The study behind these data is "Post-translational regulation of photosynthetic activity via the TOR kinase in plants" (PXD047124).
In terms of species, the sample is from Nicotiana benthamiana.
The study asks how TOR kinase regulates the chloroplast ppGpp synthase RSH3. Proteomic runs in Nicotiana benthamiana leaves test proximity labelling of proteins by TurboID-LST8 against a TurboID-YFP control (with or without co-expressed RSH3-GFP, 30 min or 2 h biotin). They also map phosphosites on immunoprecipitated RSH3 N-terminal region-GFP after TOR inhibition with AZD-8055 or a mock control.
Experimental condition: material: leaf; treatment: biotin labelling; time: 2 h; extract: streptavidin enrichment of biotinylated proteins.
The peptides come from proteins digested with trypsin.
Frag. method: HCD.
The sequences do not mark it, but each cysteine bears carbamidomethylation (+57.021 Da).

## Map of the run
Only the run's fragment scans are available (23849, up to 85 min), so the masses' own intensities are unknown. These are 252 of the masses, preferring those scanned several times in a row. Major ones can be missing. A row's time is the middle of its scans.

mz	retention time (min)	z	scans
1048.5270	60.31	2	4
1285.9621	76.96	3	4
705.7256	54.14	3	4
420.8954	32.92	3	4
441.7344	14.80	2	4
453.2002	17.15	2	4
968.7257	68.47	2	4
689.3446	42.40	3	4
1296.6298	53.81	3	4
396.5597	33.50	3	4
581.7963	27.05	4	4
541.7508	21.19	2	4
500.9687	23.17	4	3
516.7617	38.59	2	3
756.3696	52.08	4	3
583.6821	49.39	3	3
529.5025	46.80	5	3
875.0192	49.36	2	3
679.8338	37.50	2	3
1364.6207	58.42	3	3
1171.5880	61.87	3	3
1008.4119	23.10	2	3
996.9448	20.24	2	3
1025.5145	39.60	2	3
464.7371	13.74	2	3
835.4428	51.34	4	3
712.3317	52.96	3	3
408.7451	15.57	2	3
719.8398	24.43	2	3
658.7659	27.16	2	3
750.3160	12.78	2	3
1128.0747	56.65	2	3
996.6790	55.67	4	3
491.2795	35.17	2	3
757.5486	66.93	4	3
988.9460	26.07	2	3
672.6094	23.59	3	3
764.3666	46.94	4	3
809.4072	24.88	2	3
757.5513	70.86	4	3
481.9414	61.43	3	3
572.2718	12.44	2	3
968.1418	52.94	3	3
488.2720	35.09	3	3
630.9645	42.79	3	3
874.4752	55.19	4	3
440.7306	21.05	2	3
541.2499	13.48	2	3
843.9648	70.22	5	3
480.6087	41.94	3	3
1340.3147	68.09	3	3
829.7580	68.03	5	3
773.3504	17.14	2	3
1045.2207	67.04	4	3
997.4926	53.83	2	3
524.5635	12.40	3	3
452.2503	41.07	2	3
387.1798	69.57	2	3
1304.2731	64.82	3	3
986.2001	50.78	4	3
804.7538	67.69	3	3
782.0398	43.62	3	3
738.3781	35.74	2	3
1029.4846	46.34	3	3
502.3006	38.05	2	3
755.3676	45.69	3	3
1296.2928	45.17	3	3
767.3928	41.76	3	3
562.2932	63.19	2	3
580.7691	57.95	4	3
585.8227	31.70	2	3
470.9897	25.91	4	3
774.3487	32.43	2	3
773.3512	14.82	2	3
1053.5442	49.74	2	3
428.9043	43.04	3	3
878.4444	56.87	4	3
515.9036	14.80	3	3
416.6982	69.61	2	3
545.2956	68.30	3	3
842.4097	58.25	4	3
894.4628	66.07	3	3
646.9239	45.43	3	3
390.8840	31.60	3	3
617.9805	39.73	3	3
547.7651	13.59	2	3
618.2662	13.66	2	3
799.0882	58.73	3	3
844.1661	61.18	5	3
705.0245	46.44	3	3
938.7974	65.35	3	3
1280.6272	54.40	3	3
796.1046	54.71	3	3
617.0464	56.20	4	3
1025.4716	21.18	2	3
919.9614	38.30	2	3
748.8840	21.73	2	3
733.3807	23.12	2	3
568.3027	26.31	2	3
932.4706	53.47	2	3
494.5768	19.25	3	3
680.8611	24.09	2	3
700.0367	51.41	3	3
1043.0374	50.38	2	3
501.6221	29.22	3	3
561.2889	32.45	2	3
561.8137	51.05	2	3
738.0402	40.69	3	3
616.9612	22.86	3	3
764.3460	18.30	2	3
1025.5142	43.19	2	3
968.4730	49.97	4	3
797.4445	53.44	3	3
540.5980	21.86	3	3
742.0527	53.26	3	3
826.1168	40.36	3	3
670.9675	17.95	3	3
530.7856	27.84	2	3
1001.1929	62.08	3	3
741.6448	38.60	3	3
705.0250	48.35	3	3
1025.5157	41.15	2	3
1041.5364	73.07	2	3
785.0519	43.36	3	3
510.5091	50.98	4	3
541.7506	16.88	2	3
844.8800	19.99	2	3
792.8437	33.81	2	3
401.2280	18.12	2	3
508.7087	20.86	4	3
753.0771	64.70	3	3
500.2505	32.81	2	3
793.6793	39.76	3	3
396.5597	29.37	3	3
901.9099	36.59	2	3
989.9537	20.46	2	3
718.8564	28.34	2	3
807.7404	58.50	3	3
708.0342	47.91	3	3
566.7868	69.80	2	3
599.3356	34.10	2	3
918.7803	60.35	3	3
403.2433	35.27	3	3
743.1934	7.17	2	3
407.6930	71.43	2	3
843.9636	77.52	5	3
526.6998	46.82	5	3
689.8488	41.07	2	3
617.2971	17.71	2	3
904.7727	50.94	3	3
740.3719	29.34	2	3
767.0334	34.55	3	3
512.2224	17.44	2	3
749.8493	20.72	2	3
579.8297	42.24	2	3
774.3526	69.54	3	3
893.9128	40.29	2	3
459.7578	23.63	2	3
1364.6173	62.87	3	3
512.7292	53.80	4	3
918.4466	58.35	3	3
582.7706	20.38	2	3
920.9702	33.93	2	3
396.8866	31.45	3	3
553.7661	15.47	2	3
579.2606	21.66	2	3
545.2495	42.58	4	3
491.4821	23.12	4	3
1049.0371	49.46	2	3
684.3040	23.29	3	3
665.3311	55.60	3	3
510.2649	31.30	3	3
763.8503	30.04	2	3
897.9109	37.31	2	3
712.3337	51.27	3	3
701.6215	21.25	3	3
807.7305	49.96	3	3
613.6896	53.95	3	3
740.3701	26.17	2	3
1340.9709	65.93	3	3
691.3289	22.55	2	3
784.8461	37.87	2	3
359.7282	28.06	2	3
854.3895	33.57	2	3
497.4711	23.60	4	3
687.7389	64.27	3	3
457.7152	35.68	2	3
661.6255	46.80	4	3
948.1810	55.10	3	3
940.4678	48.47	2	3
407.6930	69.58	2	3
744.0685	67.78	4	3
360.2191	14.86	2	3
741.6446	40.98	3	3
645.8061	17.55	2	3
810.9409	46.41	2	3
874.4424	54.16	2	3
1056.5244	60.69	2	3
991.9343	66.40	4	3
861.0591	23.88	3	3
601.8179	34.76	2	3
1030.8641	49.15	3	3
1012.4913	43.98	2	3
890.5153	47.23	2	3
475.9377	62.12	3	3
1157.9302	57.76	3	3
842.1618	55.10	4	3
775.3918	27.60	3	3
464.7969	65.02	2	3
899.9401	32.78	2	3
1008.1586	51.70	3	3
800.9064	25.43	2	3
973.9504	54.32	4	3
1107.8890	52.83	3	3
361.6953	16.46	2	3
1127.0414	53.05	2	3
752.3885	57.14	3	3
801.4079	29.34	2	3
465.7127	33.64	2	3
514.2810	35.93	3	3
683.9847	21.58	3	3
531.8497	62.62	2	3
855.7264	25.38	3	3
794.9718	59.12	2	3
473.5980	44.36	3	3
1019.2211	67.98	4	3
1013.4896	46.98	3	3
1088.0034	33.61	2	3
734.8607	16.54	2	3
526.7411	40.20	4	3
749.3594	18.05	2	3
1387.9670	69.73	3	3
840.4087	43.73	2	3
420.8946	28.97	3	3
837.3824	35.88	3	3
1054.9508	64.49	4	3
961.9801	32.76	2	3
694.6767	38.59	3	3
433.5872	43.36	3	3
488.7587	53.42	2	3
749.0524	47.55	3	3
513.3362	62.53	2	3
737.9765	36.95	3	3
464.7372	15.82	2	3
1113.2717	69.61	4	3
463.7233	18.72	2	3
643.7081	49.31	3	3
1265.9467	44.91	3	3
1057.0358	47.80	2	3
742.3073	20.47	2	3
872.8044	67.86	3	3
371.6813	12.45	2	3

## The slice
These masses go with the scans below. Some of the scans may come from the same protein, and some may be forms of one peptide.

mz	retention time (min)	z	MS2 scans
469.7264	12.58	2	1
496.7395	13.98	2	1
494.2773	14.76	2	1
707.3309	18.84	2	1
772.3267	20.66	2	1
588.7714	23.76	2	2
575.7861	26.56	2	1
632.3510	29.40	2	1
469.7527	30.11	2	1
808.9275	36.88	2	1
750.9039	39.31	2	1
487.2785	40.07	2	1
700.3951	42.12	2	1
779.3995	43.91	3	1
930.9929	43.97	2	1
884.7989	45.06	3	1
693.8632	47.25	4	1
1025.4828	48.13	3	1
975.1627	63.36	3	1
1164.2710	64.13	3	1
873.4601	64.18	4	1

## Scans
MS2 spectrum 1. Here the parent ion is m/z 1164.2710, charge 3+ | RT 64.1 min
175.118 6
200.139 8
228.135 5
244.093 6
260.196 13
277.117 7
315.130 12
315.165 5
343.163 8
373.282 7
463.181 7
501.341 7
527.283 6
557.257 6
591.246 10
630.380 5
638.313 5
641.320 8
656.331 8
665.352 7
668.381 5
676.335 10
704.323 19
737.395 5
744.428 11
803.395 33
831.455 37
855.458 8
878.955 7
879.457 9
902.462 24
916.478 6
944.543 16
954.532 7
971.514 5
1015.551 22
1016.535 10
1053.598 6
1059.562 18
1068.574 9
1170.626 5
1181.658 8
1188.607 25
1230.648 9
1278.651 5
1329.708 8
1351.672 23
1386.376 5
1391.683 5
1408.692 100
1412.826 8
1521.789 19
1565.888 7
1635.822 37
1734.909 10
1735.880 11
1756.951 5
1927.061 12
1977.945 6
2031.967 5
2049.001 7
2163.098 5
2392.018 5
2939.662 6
Likeliest peptide: FEGEQIVVLSQVLANEVNIGYEDISNEQILK - 0.99
Peak assignments:
- 200.139: int(QV-CO)
- 228.135: int(QV)
- 244.093: int(NE)
- 260.196: y2
- 277.117: b2
- 315.130: int(GEQ)
- 315.165: int(SQV)
- 343.163: int(NEV)
- 373.282: y3
- 463.181: b4
- 501.341: y4
- 591.246: b5
- 630.380: y5
- 676.335: y11++
- 704.323: b6
- 744.428: y6
- 803.395: b7
- 831.455: y7
- 902.462: b8
- 944.543: y8
- 1015.551: b9
- 1059.562: y9
- 1188.607: y10
- 1230.648: b11
- 1329.708: b12
- 1351.672: y11
- 1391.683: y12-NH3
- 1408.692: y12
- 1521.789: y13
- 1635.822: y14
- 1734.909: y15
- 1977.945: y17
- 2031.967: y18-NH3
- 2049.001: y18

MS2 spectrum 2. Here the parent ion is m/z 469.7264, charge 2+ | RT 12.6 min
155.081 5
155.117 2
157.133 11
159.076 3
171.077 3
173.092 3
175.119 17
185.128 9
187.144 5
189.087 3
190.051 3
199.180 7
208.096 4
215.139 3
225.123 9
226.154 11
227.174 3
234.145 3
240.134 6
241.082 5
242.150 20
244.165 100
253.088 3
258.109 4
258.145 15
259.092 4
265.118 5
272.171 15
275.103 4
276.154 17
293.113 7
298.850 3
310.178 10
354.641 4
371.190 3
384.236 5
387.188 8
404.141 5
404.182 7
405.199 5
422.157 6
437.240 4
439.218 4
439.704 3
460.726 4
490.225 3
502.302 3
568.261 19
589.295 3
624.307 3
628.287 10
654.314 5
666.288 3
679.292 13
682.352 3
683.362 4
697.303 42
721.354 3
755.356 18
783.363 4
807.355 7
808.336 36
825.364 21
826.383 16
Likeliest peptide: LQEYEEK - 0.99
Peak assignments:
- 225.123: b2-NH3
- 242.150: b2
- 258.145: y2-H2O
- 276.154: y2
- 371.190: b3
- 387.188: y3-H2O
- 404.182: y6-H2O++
- 405.199: y3
- 422.157: int(EYE)
- 460.726: p-H2O++
- 568.261: y4
- 679.292: y5-H2O
- 697.303: y5
- 807.355: y6-H2O
- 808.336: y6-NH3
- 825.364: y6

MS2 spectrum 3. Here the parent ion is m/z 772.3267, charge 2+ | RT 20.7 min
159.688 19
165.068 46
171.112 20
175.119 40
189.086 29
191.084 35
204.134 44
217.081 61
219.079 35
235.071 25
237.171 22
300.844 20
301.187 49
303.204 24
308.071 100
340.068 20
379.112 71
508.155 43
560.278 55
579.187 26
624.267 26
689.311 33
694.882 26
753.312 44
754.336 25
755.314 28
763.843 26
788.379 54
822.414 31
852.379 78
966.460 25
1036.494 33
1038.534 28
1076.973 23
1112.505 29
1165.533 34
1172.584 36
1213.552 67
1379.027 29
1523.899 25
Likeliest peptide: M(ox)CAEAIVEGSEM(ox)GK - 0.99
Peak assignments:
- 204.134: y2
- 308.071: b2
- 379.112: b3
- 508.155: b4
- 579.187: b5
- 624.267: y6
- 689.311: y7-CH4SO
- 753.312: y7
- 788.379: y8-CH4SO
- 852.379: y8
- 1036.494: y10
- 1165.533: y11
- 1172.584: y12-CH4SO

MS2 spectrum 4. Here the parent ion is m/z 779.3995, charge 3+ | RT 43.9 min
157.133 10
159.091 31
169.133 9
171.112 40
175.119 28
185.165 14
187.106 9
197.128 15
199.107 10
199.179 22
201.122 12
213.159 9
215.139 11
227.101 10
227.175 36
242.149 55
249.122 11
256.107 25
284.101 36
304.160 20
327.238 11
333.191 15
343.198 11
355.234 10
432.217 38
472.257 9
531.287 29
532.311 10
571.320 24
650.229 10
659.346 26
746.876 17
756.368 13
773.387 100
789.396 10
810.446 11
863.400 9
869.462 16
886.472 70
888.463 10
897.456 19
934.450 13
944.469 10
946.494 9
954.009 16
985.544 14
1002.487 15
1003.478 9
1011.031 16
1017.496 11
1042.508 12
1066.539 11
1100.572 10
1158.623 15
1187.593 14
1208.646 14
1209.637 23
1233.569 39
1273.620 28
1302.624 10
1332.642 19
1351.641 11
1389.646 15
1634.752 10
Likeliest peptide: GLAITFVSSASDSDVLNQVQER - 0.99
Peak assignments:
- 171.112: b2
- 175.119: y1
- 185.165: int(VL-CO)
- 187.106: int(VS)
- 197.128: int(IT-H2O)
- 213.159: int(VL)
- 215.139: int(IT)
- 242.149: b3
- 249.122: int(TF)
- 304.160: y2
- 327.238: a4
- 355.234: b4
- 432.217: y3
- 531.287: y4
- 659.346: y5
- 756.368: y6-NH3
- 773.387: y6
- 886.472: y7
- 985.544: y8
- 1100.572: y9
- 1187.593: y10
- 1302.624: y11
- 1351.641: b14
- 1389.646: y12
- 1634.752: y15

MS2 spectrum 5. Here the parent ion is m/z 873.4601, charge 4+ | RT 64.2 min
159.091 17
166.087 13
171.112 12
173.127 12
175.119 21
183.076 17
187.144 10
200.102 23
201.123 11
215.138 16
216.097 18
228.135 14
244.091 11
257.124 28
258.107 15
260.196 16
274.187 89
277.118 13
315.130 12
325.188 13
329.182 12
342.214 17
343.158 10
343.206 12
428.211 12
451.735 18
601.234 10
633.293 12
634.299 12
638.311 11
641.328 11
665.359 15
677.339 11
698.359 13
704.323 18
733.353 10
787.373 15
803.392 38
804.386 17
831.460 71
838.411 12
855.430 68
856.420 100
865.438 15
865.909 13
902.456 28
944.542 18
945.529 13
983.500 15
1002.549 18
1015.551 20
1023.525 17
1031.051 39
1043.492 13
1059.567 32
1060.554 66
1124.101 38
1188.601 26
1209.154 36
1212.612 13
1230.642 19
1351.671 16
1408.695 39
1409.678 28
Same neutral mass as scan 1, in a different charge state and at about the same time. Shared peaks include scan 1's b11, y2, y7, y8, y9, y10, y11 and y12.
Likeliest peptide: FEGEQIVVLSQVLANEVNIGYEDISNEQILK - 0.90
Peak assignments:
- 187.144: y3++
- 260.196: y2
- 277.118: b2
- 315.130: int(GEQ)
- 329.182: int(LSQ)
- 343.158: int(NEV)
- 428.211: int(GEQI)
- 704.323: b6
- 803.392: b7
- 831.460: y7
- 902.456: b8
- 944.542: y8
- 1015.551: b9
- 1059.567: y9
- 1188.601: y10
- 1212.612: b11-H2O
- 1230.642: b11
- 1351.671: y11
- 1408.695: y12

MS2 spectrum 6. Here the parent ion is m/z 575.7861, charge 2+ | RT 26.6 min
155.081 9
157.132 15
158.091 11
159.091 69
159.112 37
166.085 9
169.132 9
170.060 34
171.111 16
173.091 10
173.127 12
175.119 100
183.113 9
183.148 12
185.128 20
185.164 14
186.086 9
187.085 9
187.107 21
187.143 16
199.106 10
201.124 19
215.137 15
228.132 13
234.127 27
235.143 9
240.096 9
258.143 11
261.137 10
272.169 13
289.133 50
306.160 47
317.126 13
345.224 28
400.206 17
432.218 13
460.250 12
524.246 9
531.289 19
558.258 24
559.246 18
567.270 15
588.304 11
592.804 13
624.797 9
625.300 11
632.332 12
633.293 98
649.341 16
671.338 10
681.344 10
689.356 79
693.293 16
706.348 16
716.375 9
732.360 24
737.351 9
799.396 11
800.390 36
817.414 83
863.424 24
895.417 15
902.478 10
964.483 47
Likeliest peptide: WFQGTADAVR - 0.99
Peak assignments:
- 155.081: int(TA-H2O)
- 158.091: y1-NH3
- 159.091: imm. W
- 171.111: int(AV)
- 173.091: int(TA)
- 175.119: y1
- 186.086: int(QG)
- 306.160: a2
- 345.224: y3
- 400.206: y8-H2O++
- 460.250: y4
- 531.289: y5
- 567.270: p-NH3++
- 632.332: y6
- 689.356: y7
- 799.396: y8-H2O
- 800.390: y8-NH3
- 817.414: y8
- 964.483: y9

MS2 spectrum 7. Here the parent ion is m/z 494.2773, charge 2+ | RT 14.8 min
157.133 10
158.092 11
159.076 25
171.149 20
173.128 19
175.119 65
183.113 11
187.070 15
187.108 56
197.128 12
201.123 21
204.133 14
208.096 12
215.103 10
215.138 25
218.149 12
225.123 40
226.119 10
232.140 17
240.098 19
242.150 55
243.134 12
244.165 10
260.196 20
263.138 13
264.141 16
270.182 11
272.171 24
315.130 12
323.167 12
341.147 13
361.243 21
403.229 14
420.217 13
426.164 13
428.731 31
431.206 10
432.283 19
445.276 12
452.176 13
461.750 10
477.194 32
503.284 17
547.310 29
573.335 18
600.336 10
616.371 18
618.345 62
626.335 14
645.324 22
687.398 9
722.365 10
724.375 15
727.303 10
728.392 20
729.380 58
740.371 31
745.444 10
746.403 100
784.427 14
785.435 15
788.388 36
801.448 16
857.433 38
Likeliest peptide: LQQADATLK - 0.99
Peak assignments:
- 225.123: b2-NH3
- 242.150: b2
- 260.196: y2
- 315.130: int(QAD)
- 361.243: y3
- 428.731: y8-H2O++
- 432.283: y4
- 547.310: y5
- 600.336: y6-H2O
- 618.345: y6
- 728.392: y7-H2O
- 729.380: y7-NH3
- 746.403: y7
- 857.433: y8-NH3

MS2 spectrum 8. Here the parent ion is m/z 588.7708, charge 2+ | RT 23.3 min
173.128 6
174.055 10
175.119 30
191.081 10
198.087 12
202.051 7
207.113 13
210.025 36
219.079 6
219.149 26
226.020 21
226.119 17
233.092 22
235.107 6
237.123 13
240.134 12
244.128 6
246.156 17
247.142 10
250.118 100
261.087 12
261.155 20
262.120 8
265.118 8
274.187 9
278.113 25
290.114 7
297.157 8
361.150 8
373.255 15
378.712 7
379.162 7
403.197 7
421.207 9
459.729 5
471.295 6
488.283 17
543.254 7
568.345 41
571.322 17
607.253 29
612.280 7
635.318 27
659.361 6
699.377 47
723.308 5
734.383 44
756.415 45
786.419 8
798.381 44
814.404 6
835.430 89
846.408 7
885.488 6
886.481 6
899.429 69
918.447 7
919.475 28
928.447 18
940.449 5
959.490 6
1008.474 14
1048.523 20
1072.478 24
Likeliest peptide: NYTYM(ox)DVVR - 0.99
Peak assignments:
- 175.119: y1
- 250.118: a2
- 261.087: b2-NH3
- 274.187: y2
- 278.113: b2
- 361.150: b3-H2O
- 373.255: y3
- 379.162: b3
- 488.283: y4
- 571.322: y5-CH4SO
- 635.318: y5
- 734.383: y6-CH4SO
- 798.381: y6
- 835.430: y7-CH4SO
- 899.429: y7

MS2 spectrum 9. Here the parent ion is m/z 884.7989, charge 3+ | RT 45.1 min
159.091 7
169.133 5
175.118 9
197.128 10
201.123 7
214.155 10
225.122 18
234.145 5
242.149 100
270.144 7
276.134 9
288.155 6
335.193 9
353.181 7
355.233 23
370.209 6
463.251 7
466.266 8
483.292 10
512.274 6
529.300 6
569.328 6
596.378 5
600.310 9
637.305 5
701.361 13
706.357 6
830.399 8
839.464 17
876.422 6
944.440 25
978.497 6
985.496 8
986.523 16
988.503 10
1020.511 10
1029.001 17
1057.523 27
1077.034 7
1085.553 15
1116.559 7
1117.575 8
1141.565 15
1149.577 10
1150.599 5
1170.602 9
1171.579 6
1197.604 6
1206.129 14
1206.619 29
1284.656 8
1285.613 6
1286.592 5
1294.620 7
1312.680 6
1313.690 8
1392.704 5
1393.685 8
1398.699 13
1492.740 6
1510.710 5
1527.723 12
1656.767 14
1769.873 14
Likeliest peptide: LQLQLSSILEENNLLNETHQTSK - 0.99
Peak assignments:
- 201.123: int(LS)
- 214.155: a2
- 225.122: b2-NH3
- 234.145: y2
- 242.149: b2
- 270.144: int(LSS-H2O)
- 288.155: int(LSS)
- 335.193: y3
- 355.233: b3
- 370.209: int(QLQ)
- 463.251: y4
- 466.266: b4-NH3
- 483.292: b4
- 596.378: b5
- 600.310: y5
- 701.361: y6
- 830.399: y7
- 876.422: y15-H2O++
- 944.440: y8
- 985.496: y17++
- 1020.511: y18-NH3++
- 1029.001: y18++
- 1057.523: y9
- 1077.034: y19-NH3++
- 1085.553: y19++
- 1149.577: y20++
- 1150.599: b20-H2O++
- 1170.602: y10
- 1197.604: y21-NH3++
- 1206.129: y21++
- 1284.656: y11
- 1398.699: y12
- 1510.710: y13-NH3
- 1527.723: y13
- 1656.767: y14
- 1769.873: y15

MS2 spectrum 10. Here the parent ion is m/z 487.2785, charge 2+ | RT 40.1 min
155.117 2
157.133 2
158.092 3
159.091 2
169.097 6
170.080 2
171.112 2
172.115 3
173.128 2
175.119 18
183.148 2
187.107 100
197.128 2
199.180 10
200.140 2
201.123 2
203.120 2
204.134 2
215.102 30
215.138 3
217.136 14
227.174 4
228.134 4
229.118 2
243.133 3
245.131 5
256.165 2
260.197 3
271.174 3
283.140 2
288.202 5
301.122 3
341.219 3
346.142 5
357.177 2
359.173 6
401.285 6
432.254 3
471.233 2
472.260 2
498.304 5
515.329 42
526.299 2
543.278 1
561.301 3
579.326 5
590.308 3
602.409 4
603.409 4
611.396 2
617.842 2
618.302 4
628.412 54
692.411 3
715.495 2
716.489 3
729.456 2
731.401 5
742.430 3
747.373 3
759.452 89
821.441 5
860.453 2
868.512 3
Likeliest peptide: DVMLNLLR - 0.99
Peak assignments:
- 158.092: y1-NH3
- 175.119: y1
- 187.107: a2
- 199.180: int(LL-CO)
- 200.140: int(LN-CO)
- 215.102: b2
- 217.136: int(ML-CO)
- 227.174: int(LL)
- 228.134: int(LN)
- 245.131: int(ML)
- 271.174: y2-NH3
- 288.202: y2
- 341.219: int(LNL)
- 346.142: b3
- 359.173: int(MLN)
- 401.285: y3
- 472.260: int(MLNL)
- 498.304: y4-NH3
- 515.329: y4
- 628.412: y5
- 742.430: y6-NH3
- 759.452: y6

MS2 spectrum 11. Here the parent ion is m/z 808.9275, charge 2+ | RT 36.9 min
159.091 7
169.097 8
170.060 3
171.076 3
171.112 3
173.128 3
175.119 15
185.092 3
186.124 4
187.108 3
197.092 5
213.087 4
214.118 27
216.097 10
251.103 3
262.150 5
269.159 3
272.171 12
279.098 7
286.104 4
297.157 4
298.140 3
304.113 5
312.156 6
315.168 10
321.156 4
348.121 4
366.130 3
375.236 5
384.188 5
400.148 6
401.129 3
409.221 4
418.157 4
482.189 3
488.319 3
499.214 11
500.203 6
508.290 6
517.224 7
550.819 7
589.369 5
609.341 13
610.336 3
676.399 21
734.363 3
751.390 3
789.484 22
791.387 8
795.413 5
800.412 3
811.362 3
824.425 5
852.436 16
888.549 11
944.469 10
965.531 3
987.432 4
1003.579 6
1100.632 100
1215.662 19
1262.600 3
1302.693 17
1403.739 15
Likeliest peptide: VNTSDPDVISTIISR - 0.99
Peak assignments:
- 175.119: y1
- 185.092: int(DP-CO)
- 186.124: a2
- 197.092: b2-NH3
- 213.087: int(DP)
- 214.118: b2
- 216.097: int(NT)
- 262.150: y2
- 286.104: int(TSD-H2O)
- 297.157: b3-H2O
- 298.140: b3-NH3
- 304.113: int(TSD)
- 312.156: int(PDV)
- 315.168: b3
- 375.236: y3
- 384.188: b4-H2O
- 418.157: int(NTSD)
- 488.319: y4
- 499.214: b5-H2O
- 500.203: b5-NH3
- 517.224: b5
- 550.819: y10++
- 589.369: y5
- 676.399: y6
- 789.484: y7
- 800.412: p-NH3++
- 888.549: y8
- 1003.579: y9
- 1100.632: y10
- 1215.662: y11
- 1302.693: y12
- 1403.739: y13

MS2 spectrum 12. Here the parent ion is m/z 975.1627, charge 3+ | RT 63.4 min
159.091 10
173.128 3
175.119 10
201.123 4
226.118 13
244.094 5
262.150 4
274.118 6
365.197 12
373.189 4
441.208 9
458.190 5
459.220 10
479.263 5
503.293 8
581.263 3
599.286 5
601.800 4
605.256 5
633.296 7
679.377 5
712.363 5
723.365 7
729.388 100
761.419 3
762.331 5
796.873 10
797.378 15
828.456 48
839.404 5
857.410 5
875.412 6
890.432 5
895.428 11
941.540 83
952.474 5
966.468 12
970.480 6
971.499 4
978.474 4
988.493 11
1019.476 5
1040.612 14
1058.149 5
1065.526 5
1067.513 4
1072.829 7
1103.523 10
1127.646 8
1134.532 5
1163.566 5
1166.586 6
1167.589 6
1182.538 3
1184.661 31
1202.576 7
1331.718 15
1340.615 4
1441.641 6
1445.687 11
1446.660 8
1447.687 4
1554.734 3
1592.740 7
Likeliest peptide: AGGSSVSTDLIDVENFFGSVIVPELQSR - 0.99
Peak assignments:
- 175.119: y1
- 244.094: int(EN)
- 262.150: y2
- 365.197: y6++
- 441.208: b6-H2O
- 458.190: int(DVEN)
- 459.220: b6
- 503.293: y4
- 712.363: y6-NH3
- 729.388: y6
- 762.331: b9
- 828.456: y7
- 875.412: b10
- 941.540: y8
- 970.480: b11-H2O
- 988.493: b11
- 1040.612: y9
- 1103.523: b12
- 1127.646: y10
- 1184.661: y11
- 1331.718: y12
- 1592.740: b16

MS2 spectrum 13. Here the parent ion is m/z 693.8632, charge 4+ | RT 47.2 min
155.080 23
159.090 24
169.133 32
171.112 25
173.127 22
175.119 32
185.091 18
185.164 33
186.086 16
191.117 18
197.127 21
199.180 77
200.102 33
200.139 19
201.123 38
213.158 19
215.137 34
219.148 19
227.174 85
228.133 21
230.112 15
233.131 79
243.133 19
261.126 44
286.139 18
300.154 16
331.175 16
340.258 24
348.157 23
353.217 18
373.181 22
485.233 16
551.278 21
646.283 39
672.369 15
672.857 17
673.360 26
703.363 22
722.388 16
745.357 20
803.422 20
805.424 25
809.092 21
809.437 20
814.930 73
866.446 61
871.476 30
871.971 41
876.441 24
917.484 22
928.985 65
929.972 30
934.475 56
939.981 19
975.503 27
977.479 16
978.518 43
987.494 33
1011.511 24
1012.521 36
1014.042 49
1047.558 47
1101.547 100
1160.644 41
Likeliest peptide: M(ox)ISPSNVAVDIGQTLKPHEYIGMVR via the M+1 peak - 0.90
Peak assignments:
- 175.119: y1
- 197.127: b2-CH4SO
- 233.131: a2
- 261.126: b2
- 286.139: int(AVD)
- 348.157: b3
- 551.278: y9++
- 646.283: b6
- 722.388: y12++
- 745.357: b7
- 814.930: y14++
- 866.446: b24+++
- 871.476: y15++
- 871.971: y15++ isotope
- 928.985: y16++
- 978.518: y17++
- 1014.042: y18++
- 1101.547: y9

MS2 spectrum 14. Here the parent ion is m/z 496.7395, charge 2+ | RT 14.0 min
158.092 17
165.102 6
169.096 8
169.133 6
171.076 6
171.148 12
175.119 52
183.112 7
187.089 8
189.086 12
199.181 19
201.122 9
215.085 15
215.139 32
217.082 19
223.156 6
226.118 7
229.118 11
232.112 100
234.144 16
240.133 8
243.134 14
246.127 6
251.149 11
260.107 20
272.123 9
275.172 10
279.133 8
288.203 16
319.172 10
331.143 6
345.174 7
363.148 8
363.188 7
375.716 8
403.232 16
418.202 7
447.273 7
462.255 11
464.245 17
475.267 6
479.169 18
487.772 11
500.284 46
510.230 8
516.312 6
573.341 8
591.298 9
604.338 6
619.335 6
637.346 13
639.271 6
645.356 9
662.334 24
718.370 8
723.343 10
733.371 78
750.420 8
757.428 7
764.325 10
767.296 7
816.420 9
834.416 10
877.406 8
Likeliest peptide: CVAAEVESK - 0.99
Peak assignments:
- 232.112: a2
- 234.144: y2
- 260.107: b2
- 272.123: int(AAE)
- 331.143: b3
- 345.174: y3-H2O
- 363.188: y3
- 462.255: y4
- 591.298: y5
- 662.334: y6
- 733.371: y7

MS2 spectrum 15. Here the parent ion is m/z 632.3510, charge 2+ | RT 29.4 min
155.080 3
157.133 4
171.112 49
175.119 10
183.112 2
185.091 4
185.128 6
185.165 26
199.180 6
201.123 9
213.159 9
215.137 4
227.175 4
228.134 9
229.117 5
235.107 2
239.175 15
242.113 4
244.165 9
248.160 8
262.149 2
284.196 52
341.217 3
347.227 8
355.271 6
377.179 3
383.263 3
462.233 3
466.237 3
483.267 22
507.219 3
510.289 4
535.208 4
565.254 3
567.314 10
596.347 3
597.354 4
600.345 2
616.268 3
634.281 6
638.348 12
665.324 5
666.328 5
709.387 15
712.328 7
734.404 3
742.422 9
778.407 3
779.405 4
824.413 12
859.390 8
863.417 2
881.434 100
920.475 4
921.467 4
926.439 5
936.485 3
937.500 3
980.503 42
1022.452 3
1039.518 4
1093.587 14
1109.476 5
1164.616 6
Likeliest peptide: VALVGDAAGYVTK - 0.99
Peak assignments:
- 157.133: int(AL-CO)
- 171.112: b2
- 183.112: int(VT-H2O)
- 185.128: int(AL)
- 185.165: int(LV-CO)
- 201.123: int(VT)
- 213.159: int(LV)
- 248.160: y2
- 284.196: b3
- 341.217: int(ALVG)
- 347.227: y3
- 355.271: a4
- 383.263: b4
- 510.289: y4
- 567.314: y5
- 638.348: y6
- 709.387: y7
- 824.413: y8
- 863.417: y9-H2O
- 881.434: y9
- 980.503: y10
- 1093.587: y11
- 1164.616: y12
Looks chimeric with: DLLDAHIPPGGR (2+), giving y1 175.119, b2 229.117, y5 483.267, y6 596.347, b6 665.324, b7 778.407

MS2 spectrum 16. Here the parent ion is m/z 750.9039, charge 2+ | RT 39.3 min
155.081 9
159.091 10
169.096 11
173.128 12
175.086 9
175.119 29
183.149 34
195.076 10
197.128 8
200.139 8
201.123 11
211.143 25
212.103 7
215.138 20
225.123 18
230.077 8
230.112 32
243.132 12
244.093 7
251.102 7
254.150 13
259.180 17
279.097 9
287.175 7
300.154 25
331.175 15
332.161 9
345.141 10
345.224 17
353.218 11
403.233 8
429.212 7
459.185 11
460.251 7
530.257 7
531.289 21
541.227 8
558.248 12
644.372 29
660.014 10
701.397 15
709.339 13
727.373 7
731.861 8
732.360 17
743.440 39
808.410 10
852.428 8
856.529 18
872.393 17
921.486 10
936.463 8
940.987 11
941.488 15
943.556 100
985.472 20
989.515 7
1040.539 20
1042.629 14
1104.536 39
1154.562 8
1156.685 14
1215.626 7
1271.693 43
Likeliest peptide: TQDNVSIVIADLGR - 0.99
Peak assignments:
- 173.128: int(SI-CO)
- 175.119: y1
- 201.123: int(SI)
- 212.103: b2-H2O
- 230.077: int(DN)
- 230.112: b2
- 244.093: int(QD)
- 300.154: int(IAD)
- 345.141: b3
- 345.224: y3
- 459.185: b4
- 460.251: y4
- 530.257: a5
- 531.289: y5
- 541.227: b5-NH3
- 558.248: b5
- 644.372: y6
- 743.440: y7
- 856.529: y8
- 943.556: y9
- 1042.629: y10
- 1271.693: y12

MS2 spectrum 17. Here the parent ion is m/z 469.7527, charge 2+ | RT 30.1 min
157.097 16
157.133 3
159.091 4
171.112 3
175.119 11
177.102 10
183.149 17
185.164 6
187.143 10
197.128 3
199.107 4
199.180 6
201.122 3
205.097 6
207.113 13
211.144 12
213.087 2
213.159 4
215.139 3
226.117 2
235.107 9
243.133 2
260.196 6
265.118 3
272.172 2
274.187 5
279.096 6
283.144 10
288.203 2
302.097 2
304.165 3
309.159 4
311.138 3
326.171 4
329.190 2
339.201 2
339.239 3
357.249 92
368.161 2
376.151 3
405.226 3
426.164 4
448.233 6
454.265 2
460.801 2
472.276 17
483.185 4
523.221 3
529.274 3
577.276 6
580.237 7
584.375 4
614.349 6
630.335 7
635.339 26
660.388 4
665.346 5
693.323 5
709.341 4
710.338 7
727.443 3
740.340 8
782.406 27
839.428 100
Likeliest peptide: VGFYDPIK - 0.99
Peak assignments:
- 157.097: b2
- 177.102: int(GF-CO)
- 183.149: int(PI-CO)
- 205.097: int(GF)
- 211.144: int(PI)
- 213.087: int(DP)
- 260.196: y2
- 279.096: int(YD)
- 283.144: int(FY-CO)
- 304.165: b3
- 311.138: int(FY)
- 326.171: int(DPI)
- 339.239: y3-H2O
- 357.249: y3
- 368.161: int(GFY)
- 376.151: int(YDP)
- 426.164: int(FYD)
- 454.265: y4-H2O
- 472.276: y4
- 483.185: int(GFYD)
- 523.221: int(FYDP)
- 635.339: y5
- 782.406: y6
- 839.428: y7

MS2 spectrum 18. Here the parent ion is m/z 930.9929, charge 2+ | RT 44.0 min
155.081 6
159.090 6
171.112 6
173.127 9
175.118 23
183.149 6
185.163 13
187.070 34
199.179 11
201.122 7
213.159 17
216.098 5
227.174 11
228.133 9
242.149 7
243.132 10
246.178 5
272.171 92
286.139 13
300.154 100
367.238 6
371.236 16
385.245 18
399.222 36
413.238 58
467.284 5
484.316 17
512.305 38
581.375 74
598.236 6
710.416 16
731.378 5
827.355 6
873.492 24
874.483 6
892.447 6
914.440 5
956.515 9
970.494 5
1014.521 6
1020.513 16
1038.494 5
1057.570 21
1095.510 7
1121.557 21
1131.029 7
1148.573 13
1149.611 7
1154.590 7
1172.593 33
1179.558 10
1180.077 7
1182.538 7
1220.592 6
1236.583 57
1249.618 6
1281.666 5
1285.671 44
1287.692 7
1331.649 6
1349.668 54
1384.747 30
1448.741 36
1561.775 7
Likeliest peptide: GELIVIDTM(ox)YEPLVPR - 0.99
Peak assignments:
- 175.118: y1
- 185.163: int(IV-CO)
- 187.070: b2
- 199.179: int(LI-CO)
- 213.159: int(IV)
- 227.174: int(LI)
- 243.132: int(EL)
- 272.171: y2
- 300.154: b3
- 371.236: y3
- 385.245: a4
- 413.238: b4
- 484.316: y4
- 512.305: b5
- 581.375: y5
- 710.416: y6
- 956.515: y8-CH4SO
- 970.494: b9-H2O
- 1020.513: y8
- 1121.557: y9
- 1172.593: y10-CH4SO
- 1236.583: y10
- 1285.671: y11-CH4SO
- 1331.649: y11-H2O
- 1349.668: y11
- 1384.747: y12-CH4SO
- 1448.741: y12

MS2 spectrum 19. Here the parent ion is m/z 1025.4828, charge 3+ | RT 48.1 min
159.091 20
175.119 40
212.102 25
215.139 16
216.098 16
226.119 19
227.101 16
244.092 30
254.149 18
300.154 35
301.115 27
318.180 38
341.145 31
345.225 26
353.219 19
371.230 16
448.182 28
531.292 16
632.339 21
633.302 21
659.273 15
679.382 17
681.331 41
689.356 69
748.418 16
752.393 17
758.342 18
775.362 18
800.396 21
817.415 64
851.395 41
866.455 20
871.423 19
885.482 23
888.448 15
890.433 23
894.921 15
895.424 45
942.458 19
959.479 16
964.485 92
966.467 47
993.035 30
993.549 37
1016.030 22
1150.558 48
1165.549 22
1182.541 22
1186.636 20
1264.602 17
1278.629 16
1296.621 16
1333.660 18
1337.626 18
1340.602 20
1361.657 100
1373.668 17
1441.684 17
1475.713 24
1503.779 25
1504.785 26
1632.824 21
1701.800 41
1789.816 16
Relative to scan 6, this peptide measures about 1923.87 Da heavier. Shared peaks include scan 6's y1, y3, y5, y6, y7, y8 and y9.
Likeliest peptide: NEGFVEVLAAQQSPENPNWFQGTADAVR - 0.90
Peak assignments:
- 159.091: imm. W
- 175.119: y1
- 212.102: int(NP)
- 216.098: a2
- 227.101: int(PE)
- 244.092: b2
- 301.115: b3
- 341.145: int(PEN)
- 345.225: y3
- 448.182: b4
- 531.292: y5
- 632.339: y6
- 659.273: b6-NH3
- 681.331: y12++
- 689.356: y7
- 758.342: b7-NH3
- 775.362: b7
- 800.396: y8-NH3
- 817.415: y8
- 851.395: y15++
- 871.423: b8-NH3
- 888.448: b8
- 894.921: y16++
- 942.458: b9-NH3
- 959.479: b9
- 964.485: y9
- 1150.558: y10
- 1264.602: y11
- 1361.657: y12
- 1373.668: b13
- 1475.713: y13
- 1701.800: y15

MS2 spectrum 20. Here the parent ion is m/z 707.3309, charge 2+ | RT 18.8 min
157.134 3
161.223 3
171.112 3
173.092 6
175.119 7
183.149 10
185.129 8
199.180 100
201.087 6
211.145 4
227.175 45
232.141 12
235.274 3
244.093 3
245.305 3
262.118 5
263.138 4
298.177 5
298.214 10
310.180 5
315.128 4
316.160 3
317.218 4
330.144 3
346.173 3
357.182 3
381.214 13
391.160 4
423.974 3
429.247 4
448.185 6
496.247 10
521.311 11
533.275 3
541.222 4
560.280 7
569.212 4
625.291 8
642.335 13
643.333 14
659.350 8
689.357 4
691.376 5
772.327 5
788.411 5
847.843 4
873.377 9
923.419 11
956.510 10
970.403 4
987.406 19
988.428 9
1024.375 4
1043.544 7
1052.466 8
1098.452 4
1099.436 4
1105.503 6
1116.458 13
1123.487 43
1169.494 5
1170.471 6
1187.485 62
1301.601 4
Likeliest peptide: IIAENTM(ox)EDAYK - 0.99
Peak assignments:
- 157.134: int(IA-CO)
- 173.092: int(AE-CO)
- 185.129: int(IA)
- 199.180: a2
- 201.087: int(AE)
- 227.175: b2
- 244.093: int(EN)
- 298.214: b3
- 310.180: y2
- 381.214: y3
- 496.247: y4
- 625.291: y5
- 642.335: b6
- 772.327: y6
- 873.377: y7
- 923.419: y8-CH4SO
- 987.406: y8
- 1098.452: y9-H2O
- 1099.436: y9-NH3
- 1116.458: y9
- 1169.494: y10-H2O
- 1170.471: y10-NH3
- 1187.485: y10

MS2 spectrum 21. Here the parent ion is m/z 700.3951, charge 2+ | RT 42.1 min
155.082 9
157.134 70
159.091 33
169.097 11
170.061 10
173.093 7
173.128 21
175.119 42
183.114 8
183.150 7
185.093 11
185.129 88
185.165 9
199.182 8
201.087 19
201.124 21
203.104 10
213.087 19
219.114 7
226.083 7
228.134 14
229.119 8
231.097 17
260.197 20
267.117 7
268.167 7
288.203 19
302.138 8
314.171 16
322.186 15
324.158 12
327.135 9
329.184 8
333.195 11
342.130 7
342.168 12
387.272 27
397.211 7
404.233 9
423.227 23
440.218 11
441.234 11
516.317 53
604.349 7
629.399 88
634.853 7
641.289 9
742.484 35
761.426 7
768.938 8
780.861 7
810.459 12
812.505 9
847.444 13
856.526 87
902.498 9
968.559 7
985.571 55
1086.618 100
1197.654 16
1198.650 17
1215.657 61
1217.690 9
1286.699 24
Likeliest peptide: LAETENLLEVLR - 0.99
Peak assignments:
- 157.134: a2
- 173.093: int(AE-CO)
- 175.119: y1
- 185.129: b2
- 201.087: int(AE)
- 201.124: int(EV-CO)
- 203.104: int(ET-CO)
- 213.087: int(ET-H2O)
- 228.134: int(NL)
- 229.119: int(EV)
- 231.097: int(ET)
- 288.203: y2
- 302.138: int(AET)
- 314.171: b3
- 387.272: y3
- 397.211: b4-H2O
- 516.317: y4
- 629.399: y5
- 634.853: y11-H2O++
- 742.484: y6
- 856.526: y7
- 985.571: y8
- 1086.618: y9
- 1197.654: y10-H2O
- 1198.650: y10-H2O isotope
- 1215.657: y10
- 1286.699: y11

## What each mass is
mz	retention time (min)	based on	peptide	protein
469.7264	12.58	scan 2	LQEYEEK	LOW QUALITY PROTEIN: myosin heavy chain, cardiac muscle isoform (A0A1U7YLK7)
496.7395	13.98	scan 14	CVAAEVESK	LOW QUALITY PROTEIN: myosin heavy chain, cardiac muscle isoform (A0A1U7YLK7)
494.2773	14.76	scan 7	LQQADATLK	LOW QUALITY PROTEIN: myosin heavy chain, cardiac muscle isoform (A0A1U7YLK7)
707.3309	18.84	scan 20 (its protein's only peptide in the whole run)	IIAENTM(ox)EDAYK	Probable carboxylesterase 8 (A0A1U7URG2) (rests on one peptide)
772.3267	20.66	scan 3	M(ox)CAEAIVEGSEM(ox)GK	CHLP
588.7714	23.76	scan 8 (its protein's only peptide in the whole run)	NYTYM(ox)DVVR	Amino acid permease 6-like (A0A1U7Y2W1) (rests on one peptide)
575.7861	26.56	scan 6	WFQGTADAVR	Glucose-1-phosphate adenylyltransferase (A0A1U7W2P2)
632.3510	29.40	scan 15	VALVGDAAGYVTK	CHLP
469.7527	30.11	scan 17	VGFYDPIK	rps16
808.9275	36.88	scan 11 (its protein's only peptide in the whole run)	VNTSDPDVISTIISR	3-hydroxyisobutyryl-CoA hydrolase (A0A1U7XXP1) (rests on one peptide)
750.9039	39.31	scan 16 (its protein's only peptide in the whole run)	TQDNVSIVIADLGR	protein-serine/threonine phosphatase (A0A1U7XCK1) (rests on one peptide)
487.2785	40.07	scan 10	DVMLNLLR	Glucose-1-phosphate adenylyltransferase (A0A1U7W2P2)
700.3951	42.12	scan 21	LAETENLLEVLR	LOW QUALITY PROTEIN: myosin heavy chain, cardiac muscle isoform (A0A1U7YLK7)
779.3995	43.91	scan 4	GLAITFVSSASDSDVLNQVQER	RNA helicase (A0A1U7WXP2)
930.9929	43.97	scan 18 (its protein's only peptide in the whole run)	GELIVIDTM(ox)YEPLVPR	Uncharacterized protein LOC104249090 (A0A1U7YX75) (rests on one peptide)
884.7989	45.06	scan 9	LQLQLSSILEENNLLNETHQTSK	LOW QUALITY PROTEIN: myosin heavy chain, cardiac muscle isoform (A0A1U7YLK7)
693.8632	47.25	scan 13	M(ox)ISPSNVAVDIGQTLKPHEYIGMVR via the M+1 peak	CHLP
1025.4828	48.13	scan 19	NEGFVEVLAAQQSPENPNWFQGTADAVR	Glucose-1-phosphate adenylyltransferase (A0A1U7W2P2)
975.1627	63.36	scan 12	AGGSSVSTDLIDVENFFGSVIVPELQSR	Exportin-2 (A0A1S3YR11)
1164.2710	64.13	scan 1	FEGEQIVVLSQVLANEVNIGYEDISNEQILK	Protease Do-like 2, chloroplastic (A0A1U7W3W5)
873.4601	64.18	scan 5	FEGEQIVVLSQVLANEVNIGYEDISNEQILK	Protease Do-like 2, chloroplastic (A0A1U7W3W5)

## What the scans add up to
- Scans 2, 7, 9, 14 and 21: 5 peptides of LOW QUALITY PROTEIN: myosin heavy chain, cardiac muscle isoform (LOC104250097, A0A1U7YLK7, Nicotiana sylvestris). These scans cover residues 563-569, 661-669, 731-742, 1106-1128 and 1233-1241 of its 1315 residues.
- Scans 3, 13 and 15: 3 peptides of Geranylgeranyl diphosphate reductase, chloroplastic (CHLP, Q9ZS34, Nicotiana tabacum). These scans cover residues 119-143, 325-337 and 352-365 of its 464 residues.
- Scans 6, 10 and 19: 3 peptides of Glucose-1-phosphate adenylyltransferase (LOC104219530, A0A1U7W2P2, Nicotiana sylvestris). These scans cover residues 167-194 and 307-314 of its 520 residues.